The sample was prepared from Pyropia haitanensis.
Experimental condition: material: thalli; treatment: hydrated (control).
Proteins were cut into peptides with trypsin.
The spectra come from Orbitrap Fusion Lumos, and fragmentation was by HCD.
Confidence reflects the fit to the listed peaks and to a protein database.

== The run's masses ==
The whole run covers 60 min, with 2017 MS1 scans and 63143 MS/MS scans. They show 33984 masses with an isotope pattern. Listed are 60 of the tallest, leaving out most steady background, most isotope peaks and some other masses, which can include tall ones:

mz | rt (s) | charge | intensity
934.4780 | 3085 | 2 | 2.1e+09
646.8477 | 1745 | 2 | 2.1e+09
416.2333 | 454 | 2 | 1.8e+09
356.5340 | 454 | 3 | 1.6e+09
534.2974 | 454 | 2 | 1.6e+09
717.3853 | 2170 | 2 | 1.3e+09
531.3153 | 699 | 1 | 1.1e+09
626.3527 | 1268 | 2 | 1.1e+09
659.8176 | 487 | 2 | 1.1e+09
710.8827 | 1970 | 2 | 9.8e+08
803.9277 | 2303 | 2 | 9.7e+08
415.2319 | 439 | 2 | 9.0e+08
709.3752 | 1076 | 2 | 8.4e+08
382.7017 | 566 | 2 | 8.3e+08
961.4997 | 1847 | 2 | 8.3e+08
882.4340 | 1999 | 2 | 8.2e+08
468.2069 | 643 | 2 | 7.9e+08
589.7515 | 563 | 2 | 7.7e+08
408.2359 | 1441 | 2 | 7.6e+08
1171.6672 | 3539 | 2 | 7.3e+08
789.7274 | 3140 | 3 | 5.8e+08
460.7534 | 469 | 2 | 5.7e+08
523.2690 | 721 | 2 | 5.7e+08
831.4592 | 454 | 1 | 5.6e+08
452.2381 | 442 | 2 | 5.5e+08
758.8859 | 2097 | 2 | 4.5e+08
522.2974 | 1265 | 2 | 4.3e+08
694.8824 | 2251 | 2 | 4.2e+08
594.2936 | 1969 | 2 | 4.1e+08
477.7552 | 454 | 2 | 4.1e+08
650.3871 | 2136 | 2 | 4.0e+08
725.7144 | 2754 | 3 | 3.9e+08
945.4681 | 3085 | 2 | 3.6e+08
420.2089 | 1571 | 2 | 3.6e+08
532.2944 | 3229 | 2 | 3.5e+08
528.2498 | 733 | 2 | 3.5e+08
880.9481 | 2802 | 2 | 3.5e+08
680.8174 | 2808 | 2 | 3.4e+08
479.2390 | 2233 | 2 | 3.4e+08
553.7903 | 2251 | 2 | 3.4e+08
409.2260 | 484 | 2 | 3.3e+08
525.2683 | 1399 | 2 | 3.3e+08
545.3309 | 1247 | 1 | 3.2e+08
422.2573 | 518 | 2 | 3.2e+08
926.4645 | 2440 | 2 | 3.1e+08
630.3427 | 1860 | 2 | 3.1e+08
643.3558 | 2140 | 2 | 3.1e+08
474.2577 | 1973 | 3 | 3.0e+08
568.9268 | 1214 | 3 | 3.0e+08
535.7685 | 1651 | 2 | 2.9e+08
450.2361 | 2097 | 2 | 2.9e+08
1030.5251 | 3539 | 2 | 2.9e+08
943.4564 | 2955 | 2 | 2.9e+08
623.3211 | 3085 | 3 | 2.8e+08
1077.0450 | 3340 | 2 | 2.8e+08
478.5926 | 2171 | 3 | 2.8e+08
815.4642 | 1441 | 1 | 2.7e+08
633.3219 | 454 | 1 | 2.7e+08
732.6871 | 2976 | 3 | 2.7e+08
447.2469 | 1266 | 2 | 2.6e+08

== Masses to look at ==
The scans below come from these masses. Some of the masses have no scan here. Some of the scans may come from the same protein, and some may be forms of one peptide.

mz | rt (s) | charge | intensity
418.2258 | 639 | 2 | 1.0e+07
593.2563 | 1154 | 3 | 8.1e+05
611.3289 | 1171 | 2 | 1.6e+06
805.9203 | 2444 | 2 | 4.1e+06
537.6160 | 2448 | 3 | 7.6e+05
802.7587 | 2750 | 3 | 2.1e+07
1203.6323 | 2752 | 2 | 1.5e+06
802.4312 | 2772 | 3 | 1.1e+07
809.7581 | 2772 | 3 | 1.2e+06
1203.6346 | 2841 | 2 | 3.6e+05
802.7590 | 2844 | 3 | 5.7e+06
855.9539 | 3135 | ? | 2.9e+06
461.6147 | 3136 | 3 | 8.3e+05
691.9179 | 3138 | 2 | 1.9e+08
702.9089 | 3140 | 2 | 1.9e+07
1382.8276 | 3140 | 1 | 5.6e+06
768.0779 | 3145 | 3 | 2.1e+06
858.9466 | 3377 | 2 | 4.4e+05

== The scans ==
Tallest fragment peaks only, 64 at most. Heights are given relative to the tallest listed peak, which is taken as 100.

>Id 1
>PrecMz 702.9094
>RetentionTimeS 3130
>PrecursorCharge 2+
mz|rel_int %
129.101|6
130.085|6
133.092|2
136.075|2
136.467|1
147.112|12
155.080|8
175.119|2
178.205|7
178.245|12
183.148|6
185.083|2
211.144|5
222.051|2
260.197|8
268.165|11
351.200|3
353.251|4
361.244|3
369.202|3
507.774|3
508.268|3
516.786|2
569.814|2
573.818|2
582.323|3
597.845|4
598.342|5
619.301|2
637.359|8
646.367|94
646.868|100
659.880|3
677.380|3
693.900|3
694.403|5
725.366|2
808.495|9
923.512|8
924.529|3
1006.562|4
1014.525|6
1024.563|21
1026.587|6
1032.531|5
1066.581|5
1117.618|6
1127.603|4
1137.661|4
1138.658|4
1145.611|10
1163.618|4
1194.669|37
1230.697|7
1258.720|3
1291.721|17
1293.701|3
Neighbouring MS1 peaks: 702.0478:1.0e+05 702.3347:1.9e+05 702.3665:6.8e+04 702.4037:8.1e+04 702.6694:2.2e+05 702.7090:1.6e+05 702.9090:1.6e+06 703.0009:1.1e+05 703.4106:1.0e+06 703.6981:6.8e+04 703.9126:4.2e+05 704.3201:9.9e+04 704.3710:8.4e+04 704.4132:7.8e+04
Proposed peptide: IPGLTDLQIATLK, carrying a sodium ion in place of a proton (+21.982 Da) at an undetermined site
Posterior probability: 0.90
Peak identities: 147.112 (y_1), 260.197 (y_2), 361.244 (y_3), 923.512 (y_8), 1024.563 (y_9), 1137.661 (y_10), 1194.669 (y_11), 597.845 (y_11++), 1291.721 (y_12), 646.367 (y_12++), 211.144 (b_2), 268.165 (b_3), 619.301 (b_6), 1145.611 (b_11), 1258.720 (b_12), 129.101 (y_1-H2O), 130.085 (y_1-NH3), 1006.562 (y_9-H2O), 637.359 (y_12-H2O++), 1127.603 (b_11-H2O), 183.148 (a_2), 1117.618 (a_11), 693.900 (p-H2O++), 694.403 (p-NH3++), 155.080 (internal PG), 598.342 (y_11++ M+1), 646.868 (y_12++ M+1), 1138.658 (y_10 M+1)

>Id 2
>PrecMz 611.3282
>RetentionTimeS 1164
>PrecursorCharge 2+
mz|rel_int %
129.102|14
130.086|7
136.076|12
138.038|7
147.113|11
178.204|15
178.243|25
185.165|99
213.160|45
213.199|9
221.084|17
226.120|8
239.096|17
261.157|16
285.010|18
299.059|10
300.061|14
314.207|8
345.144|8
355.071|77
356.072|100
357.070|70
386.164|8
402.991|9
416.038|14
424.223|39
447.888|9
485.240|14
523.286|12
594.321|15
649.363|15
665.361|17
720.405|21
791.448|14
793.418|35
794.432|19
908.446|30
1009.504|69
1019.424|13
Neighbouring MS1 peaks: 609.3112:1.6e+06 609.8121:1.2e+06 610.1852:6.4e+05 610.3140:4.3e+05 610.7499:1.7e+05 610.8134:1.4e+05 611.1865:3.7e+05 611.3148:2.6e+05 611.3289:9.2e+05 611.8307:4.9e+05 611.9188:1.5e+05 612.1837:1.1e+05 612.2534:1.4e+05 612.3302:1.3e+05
Proposed peptide: VITDGAAAVYNK
Posterior probability: 0.99
Peak identities: 147.113 (y_1), 261.157 (y_2), 424.223 (y_3), 523.286 (y_4), 594.321 (y_5), 665.361 (y_6), 793.418 (y_8), 908.446 (y_9), 213.160 (b_2), 314.207 (b_3), 129.102 (y_1-H2O), 130.086 (y_1-NH3), 185.165 (a_2), 136.076 (Y immonium)

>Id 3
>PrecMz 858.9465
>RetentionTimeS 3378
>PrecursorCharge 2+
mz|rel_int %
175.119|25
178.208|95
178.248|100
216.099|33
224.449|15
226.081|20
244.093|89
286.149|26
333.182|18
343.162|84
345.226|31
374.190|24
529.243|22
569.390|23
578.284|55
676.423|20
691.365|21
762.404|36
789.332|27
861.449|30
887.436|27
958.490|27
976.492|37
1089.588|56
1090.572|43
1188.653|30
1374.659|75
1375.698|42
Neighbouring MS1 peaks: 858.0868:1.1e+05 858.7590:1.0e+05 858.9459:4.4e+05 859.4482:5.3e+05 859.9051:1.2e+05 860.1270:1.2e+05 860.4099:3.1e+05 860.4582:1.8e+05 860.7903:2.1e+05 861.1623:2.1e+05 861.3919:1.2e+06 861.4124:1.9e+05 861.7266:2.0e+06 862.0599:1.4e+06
Proposed peptide: NEVWVLDVAISTGEGK
Posterior probability: 0.99
Peak identities: 333.182 (y_3), 578.284 (y_6), 691.365 (y_7), 762.404 (y_8), 976.492 (y_10), 1089.588 (y_11), 1188.653 (y_12), 244.093 (b_2), 343.162 (b_3), 529.243 (b_4), 958.490 (y_10-H2O), 226.081 (b_2-H2O), 216.099 (a_2)

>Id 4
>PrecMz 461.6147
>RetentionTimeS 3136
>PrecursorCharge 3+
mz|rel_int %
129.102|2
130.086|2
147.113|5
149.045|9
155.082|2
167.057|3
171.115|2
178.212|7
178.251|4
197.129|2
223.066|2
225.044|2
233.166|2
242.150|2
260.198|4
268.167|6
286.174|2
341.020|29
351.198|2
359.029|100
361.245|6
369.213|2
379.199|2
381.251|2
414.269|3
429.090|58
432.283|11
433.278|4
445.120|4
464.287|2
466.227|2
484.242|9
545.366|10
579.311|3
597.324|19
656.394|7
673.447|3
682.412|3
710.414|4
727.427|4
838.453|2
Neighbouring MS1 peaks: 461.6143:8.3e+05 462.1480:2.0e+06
Against scan 1, the neutral mass is about 21.98 Da lighter. Recurring here: that scan's b_3, y_1, y_2 and y_3. Moved by the same mass: that scan's b_6 to 597.324.
Proposed peptide: IPGLTDLQIATLK
Posterior probability: 0.99
Peak identities: 147.113 (y_1), 260.198 (y_2), 361.245 (y_3), 432.283 (y_4), 545.366 (y_5), 268.167 (b_3), 381.251 (b_4), 597.324 (b_6), 710.414 (b_7), 129.102 (y_1-H2O), 130.086 (y_1-NH3), 414.269 (y_4-H2O), 656.394 (y_6-NH3), 464.287 (b_5-H2O), 579.311 (b_6-H2O), 682.412 (a_7), 286.174 (internal IAT), 369.213 (internal PGLT), 484.242 (internal PGLTD)

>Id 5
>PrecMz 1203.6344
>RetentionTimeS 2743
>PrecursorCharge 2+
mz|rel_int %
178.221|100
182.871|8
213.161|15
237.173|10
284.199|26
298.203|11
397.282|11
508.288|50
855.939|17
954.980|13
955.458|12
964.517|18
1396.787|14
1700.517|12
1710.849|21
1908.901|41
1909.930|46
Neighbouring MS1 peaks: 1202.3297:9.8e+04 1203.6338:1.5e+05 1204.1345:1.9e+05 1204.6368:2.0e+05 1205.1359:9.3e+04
Proposed peptide: LVALTPTPEYELDKVNN[Deamidated]GLYR
Posterior probability: 0.90
Peak identities: 508.288 (y_4), 964.517 (y_8), 1710.849 (y_14), 1908.901 (y_16), 954.980 (y_16++), 213.161 (b_2), 284.199 (b_3), 397.282 (b_4)

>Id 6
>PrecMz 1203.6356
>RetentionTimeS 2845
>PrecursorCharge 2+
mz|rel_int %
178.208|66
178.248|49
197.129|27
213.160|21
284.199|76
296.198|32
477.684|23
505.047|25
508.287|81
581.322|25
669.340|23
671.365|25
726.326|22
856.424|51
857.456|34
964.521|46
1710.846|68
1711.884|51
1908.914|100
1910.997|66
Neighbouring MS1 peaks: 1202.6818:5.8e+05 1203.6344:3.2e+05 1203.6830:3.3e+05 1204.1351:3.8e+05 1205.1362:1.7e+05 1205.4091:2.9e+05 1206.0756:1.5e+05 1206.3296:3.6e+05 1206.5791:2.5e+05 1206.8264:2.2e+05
Same precursor as scan 5, but 2 min later. Recurring here: scan 5's b_2, b_3, y_4, y_8, y_14 and y_16.
Proposed peptide: LVALTPTPEYELDKVNN[Deamidated]GLYR
Posterior probability: 0.90
Peak identities: 508.287 (y_4), 964.521 (y_8), 1710.846 (y_14), 1908.914 (y_16), 213.160 (b_2), 284.199 (b_3)

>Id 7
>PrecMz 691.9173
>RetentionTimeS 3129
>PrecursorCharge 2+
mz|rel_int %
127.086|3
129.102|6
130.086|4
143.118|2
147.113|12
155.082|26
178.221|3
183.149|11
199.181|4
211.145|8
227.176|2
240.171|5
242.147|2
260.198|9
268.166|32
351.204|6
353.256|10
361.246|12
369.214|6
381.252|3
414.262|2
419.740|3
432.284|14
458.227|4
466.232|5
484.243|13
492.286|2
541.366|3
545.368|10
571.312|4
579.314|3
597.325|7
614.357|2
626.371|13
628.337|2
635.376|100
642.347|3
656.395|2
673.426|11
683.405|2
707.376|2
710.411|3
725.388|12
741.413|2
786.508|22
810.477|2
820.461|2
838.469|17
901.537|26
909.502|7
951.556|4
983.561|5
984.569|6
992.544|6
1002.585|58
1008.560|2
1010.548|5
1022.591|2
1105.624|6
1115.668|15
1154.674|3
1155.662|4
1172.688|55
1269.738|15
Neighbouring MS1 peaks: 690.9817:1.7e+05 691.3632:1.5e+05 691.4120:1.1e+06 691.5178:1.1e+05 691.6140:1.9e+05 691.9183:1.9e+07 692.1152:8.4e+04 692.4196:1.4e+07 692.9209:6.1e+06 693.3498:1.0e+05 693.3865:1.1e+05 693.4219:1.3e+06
The same neutral mass as scan 4, in a different charge state and at about the same time. Shared peaks include that scan's b_4, b_6, b_7, y_1, y_2, y_3, y_4 and y_5.
Proposed peptide: IPGLTDLQIATLK
Posterior probability: 0.99
Peak identities: 147.113 (y_1), 260.198 (y_2), 361.246 (y_3), 432.284 (y_4), 545.368 (y_5), 673.426 (y_6), 786.508 (y_7), 901.537 (y_8), 1002.585 (y_9), 1115.668 (y_10), 1172.688 (y_11), 1269.738 (y_12), 635.376 (y_12++), 211.145 (b_2), 268.166 (b_3), 381.252 (b_4), 597.325 (b_6), 710.411 (b_7), 838.469 (b_8), 951.556 (b_9), 1022.591 (b_10), 129.102 (y_1-H2O), 130.086 (y_1-NH3), 656.395 (y_6-NH3), 984.569 (y_9-H2O), 1154.674 (y_11-H2O), 1155.662 (y_11-NH3), 626.371 (y_12-H2O++), 579.314 (b_6-H2O), 820.461 (b_8-H2O), 1105.624 (b_11-H2O), 183.149 (a_2), 240.171 (a_3), 353.256 (a_4), 810.477 (a_8), 683.405 (p-NH3++), 127.086 (internal PG-CO), 155.082 (internal PG), 369.214 (internal PGLT), 458.227 (internal TDLQ), 484.243 (internal PGLTD)

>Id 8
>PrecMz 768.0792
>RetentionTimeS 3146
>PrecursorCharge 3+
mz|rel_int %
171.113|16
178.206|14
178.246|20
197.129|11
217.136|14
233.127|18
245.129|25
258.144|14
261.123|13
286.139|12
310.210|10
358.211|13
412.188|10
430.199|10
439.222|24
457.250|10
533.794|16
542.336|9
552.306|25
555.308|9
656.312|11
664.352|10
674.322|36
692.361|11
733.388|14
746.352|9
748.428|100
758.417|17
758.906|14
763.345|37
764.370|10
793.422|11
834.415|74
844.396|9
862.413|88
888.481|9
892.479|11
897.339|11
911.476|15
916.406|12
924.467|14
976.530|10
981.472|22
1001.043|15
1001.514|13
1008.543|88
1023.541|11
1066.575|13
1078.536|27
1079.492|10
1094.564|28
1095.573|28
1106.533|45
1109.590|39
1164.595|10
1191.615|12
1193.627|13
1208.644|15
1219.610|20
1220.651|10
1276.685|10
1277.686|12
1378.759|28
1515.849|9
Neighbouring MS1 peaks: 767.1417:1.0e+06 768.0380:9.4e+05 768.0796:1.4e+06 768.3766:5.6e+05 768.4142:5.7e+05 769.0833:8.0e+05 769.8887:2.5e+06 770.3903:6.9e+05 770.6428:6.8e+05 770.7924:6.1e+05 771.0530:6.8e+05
Proposed peptide: LGMTELAAHGLVTPYPVLYEK
Posterior probability: 0.99
Peak identities: 439.222 (y_3), 552.306 (y_4), 748.428 (y_6), 911.476 (y_7), 1008.543 (y_8), 1109.590 (y_9), 555.308 (y_9++), 1208.644 (y_10), 1378.759 (y_12), 1515.849 (y_13), 758.417 (y_13++), 1001.043 (y_18++), 1066.575 (y_19++), 171.113 (b_2), 924.467 (b_9), 981.472 (b_10), 1094.564 (b_11), 1193.627 (b_12), 258.144 (y_2-H2O), 1191.615 (y_10-NH3), 1276.685 (b_13-H2O), 197.129 (internal PV), 233.127 (internal PY-CO), 261.123 (internal PY), 457.250 (internal PYPV), 1095.573 (b_11 M+1), 1277.686 (b_13-H2O M+1)

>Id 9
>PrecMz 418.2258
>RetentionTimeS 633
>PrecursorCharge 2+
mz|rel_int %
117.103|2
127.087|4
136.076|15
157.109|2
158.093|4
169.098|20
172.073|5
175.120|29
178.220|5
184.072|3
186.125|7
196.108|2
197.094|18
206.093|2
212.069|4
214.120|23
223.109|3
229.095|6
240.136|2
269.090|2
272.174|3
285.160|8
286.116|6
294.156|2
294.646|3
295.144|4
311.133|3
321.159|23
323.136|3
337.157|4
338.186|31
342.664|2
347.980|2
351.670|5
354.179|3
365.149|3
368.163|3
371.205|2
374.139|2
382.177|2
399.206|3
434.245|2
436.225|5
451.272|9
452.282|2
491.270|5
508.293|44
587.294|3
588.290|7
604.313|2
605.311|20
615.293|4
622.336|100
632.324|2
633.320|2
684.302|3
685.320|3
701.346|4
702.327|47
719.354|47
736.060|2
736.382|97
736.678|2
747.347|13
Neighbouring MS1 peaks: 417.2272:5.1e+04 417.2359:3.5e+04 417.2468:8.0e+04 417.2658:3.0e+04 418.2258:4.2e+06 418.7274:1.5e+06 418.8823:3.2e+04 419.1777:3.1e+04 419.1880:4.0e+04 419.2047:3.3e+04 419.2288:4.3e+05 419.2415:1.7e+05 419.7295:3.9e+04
Proposed peptide: VNNGLYR
Posterior probability: 0.99
Peak identities: 175.120 (y_1), 338.186 (y_2), 451.272 (y_3), 508.293 (y_4), 622.336 (y_5), 736.382 (y_6), 214.120 (b_2), 157.109 (y_1-H2O), 158.093 (y_1-NH3), 321.159 (y_2-NH3), 434.245 (y_3-NH3), 491.270 (y_4-NH3), 605.311 (y_5-NH3), 719.354 (y_6-NH3), 196.108 (b_2-H2O), 197.094 (b_2-NH3), 368.163 (b_4-NH3), 186.125 (a_2), 172.073 (internal NG), 229.095 (internal NN), 285.160 (internal NGL), 286.116 (internal NNG), 399.206 (internal NNGL), 136.076 (Y immonium)

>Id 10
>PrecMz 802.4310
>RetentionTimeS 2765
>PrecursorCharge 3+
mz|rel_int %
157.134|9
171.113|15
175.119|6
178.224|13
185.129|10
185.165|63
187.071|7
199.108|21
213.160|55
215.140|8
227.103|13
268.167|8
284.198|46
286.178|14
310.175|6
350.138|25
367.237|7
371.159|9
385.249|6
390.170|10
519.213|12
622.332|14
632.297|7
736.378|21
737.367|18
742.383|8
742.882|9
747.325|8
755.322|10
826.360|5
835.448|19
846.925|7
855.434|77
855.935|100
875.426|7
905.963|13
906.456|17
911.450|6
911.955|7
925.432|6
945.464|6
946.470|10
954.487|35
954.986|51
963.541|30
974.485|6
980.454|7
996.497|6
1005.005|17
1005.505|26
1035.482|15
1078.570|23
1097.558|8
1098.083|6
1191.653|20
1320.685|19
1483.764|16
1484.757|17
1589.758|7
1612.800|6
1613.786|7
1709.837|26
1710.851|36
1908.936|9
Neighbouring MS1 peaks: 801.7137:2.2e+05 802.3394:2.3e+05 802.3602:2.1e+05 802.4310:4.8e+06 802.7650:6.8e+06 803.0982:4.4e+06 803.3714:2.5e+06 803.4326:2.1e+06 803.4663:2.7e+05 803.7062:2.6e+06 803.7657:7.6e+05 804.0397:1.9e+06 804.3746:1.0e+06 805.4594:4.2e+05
Compared with scan 5, the neutral mass is about 0.98 Da lighter. The peaks in common include that scan's b_2 and b_3. Shifted by that mass, divided by the ion's charge: scan 5's y_8 to 963.541, y_14 to 1709.837, y_16++ to 954.487.
Proposed peptide: LVALTPTPEYELDKVNNGLYR
Posterior probability: 0.99
Peak identities: 175.119 (y_1), 622.332 (y_5), 736.378 (y_6), 835.448 (y_7), 963.541 (y_8), 1078.570 (y_9), 1191.653 (y_10), 1320.685 (y_11), 1483.764 (y_12), 742.383 (y_12++), 1612.800 (y_13), 1709.837 (y_14), 855.434 (y_14++), 905.963 (y_15++), 954.487 (y_16++), 1005.005 (y_17++), 213.160 (b_2), 284.198 (b_3), 846.925 (y_14-NH3++), 945.464 (y_16-H2O++), 996.497 (y_17-NH3++), 185.165 (a_2), 157.134 (internal AL-CO), 171.113 (internal VA), 185.129 (internal AL), 199.108 (internal TP), 215.140 (internal LT), 227.103 (internal PE), 268.167 (internal ALT-H2O), 286.178 (internal ALT), 385.249 (internal VALT), 390.170 (internal PEY), 519.213 (internal PEYE), 632.297 (internal PEYEL), 747.325 (internal PEYELD), 742.882 (y_12++ M+1), 855.935 (y_14++ M+1), 906.456 (y_15++ M+1), 954.986 (y_16++ M+1), 1005.505 (y_17++ M+1), 1484.757 (y_12 M+1), 1710.851 (y_14 M+1)

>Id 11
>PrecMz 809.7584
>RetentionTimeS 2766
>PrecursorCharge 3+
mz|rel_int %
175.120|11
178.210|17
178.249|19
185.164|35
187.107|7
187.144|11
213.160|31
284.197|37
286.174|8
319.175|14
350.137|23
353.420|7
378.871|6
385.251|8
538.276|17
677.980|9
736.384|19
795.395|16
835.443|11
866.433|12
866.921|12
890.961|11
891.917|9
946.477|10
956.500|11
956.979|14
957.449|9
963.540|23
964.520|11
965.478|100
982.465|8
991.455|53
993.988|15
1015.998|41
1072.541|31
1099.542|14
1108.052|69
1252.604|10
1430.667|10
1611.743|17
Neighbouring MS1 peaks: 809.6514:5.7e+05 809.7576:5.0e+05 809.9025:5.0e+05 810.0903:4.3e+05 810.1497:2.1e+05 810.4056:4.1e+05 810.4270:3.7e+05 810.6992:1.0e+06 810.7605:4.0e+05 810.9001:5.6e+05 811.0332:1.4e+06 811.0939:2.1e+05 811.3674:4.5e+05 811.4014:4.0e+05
Proposed peptide: LVALTPTPEYELDKVNNGLYR, carrying a sodium ion in place of a proton (+21.982 Da) at an undetermined site
Posterior probability: 0.40
Peak identities: 175.120 (y_1), 736.384 (y_6), 835.443 (y_7), 963.540 (y_8), 866.433 (y_14++), 965.478 (y_16++), 1015.998 (y_17++), 1072.541 (y_18++), 1108.052 (y_19++), 213.160 (b_2), 284.197 (b_3), 1099.542 (y_19-NH3++), 185.164 (a_2), 350.137 (internal TPE[Cation:Na])

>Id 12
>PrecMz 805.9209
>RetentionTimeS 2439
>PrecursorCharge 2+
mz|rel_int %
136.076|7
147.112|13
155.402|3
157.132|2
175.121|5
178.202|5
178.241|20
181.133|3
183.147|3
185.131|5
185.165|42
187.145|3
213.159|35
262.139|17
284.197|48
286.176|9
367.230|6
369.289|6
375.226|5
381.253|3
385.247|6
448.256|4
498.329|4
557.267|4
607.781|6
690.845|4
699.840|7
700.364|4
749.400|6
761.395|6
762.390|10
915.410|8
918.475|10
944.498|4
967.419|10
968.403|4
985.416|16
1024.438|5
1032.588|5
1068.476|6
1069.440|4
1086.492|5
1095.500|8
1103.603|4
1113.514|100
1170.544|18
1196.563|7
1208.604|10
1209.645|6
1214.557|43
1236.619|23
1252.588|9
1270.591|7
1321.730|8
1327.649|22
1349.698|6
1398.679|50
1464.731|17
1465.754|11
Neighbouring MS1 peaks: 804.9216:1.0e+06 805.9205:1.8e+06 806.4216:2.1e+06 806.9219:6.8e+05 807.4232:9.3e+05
Against scan 10, the neutral mass is about 794.44 Da lighter. Shared peaks include scan 10's b_2 and b_3. Moved by the same mass, divided by the ion's charge: scan 10's y_14 to 915.410 (y_7 here), y_16++ to 557.267 (y_9++ here), y_17++ to 607.781 (y_10++ here).
Proposed peptide: LVALTPTPEYELDK, carrying a sodium ion in place of a proton (+21.982 Da) at an undetermined site
Posterior probability: 0.90
Peak identities: 147.112 (y_1), 262.139 (y_2), 375.226 (y_3), 915.410 (y_7), 1113.514 (y_9), 557.267 (y_9++), 1214.557 (y_10), 607.781 (y_10++), 1327.649 (y_11), 1398.679 (y_12), 699.840 (y_12++), 213.159 (b_2), 284.197 (b_3), 498.329 (b_5), 944.498 (b_9), 1236.619 (b_11), 1349.698 (b_12), 1464.731 (b_13), 1095.500 (y_9-H2O), 1196.563 (y_10-H2O), 690.845 (y_12-H2O++), 185.165 (a_2), 185.131 (internal AL), 286.176 (internal ALT), 385.247 (internal VALT), 136.076 (Y immonium)

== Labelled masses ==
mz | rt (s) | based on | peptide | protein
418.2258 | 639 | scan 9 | VNNGLYR | psbU
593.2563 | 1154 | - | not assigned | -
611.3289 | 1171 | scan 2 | VITDGAAAVYNK | Uncharacterized protein (A0ACC3BUM4)
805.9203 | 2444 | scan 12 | LVALTPTPEYELDK with a sodium ion in place of a proton (+21.982 Da) (unlocalised) | psbU
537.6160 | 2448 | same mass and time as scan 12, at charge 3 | LVALTPTPEYELDK plus a sodium ion in place of a proton (+21.982 Da), site not determined | psbU
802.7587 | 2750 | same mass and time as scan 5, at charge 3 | LVALTPTPEYELDKVNN[Deamidated]GLYR | psbU
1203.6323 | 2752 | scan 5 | LVALTPTPEYELDKVNN[Deamidated]GLYR | psbU
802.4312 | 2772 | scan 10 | LVALTPTPEYELDKVNNGLYR | psbU
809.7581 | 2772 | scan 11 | LVALTPTPEYELDKVNNGLYR with a sodium ion in place of a proton (+21.982 Da); the site is not settled (only a guess) | psbU, if the peptide is right
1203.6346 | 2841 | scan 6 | LVALTPTPEYELDKVNN[Deamidated]GLYR | psbU
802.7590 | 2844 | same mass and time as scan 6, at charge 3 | LVALTPTPEYELDKVNN[Deamidated]GLYR | psbU
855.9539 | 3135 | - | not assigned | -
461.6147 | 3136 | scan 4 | IPGLTDLQIATLK | psbU
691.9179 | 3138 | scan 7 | IPGLTDLQIATLK | psbU
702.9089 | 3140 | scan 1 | IPGLTDLQIATLK + a sodium ion in place of a proton (+21.982 Da) (site open) | psbU
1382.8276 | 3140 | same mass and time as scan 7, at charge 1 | IPGLTDLQIATLK | psbU
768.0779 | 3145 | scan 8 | LGMTELAAHGLVTPYPVLYEK | Uncharacterized protein (A0ACC3BUM4)
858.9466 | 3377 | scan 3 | NEVWVLDVAISTGEGK | Uncharacterized protein (A0ACC3BUM4)

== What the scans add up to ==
- Scans 1, 4, 5, 6, 7, 9, 10 and 12: 4 peptides of Photosystem II extrinsic protein U, chloroplastic (psbU, C0HJG3, Pyropia yezoensis). These scans cover residues 114-126 and 132-152 of its 152 residues. Scan 11 may belong here too.
- Scans 2, 3 and 8: 3 peptides of Uncharacterized protein (I4F81_004335, A0ACC3BUM4, Pyropia yezoensis). These scans cover residues 59-70, 233-248 and 303-323 of its 379 residues.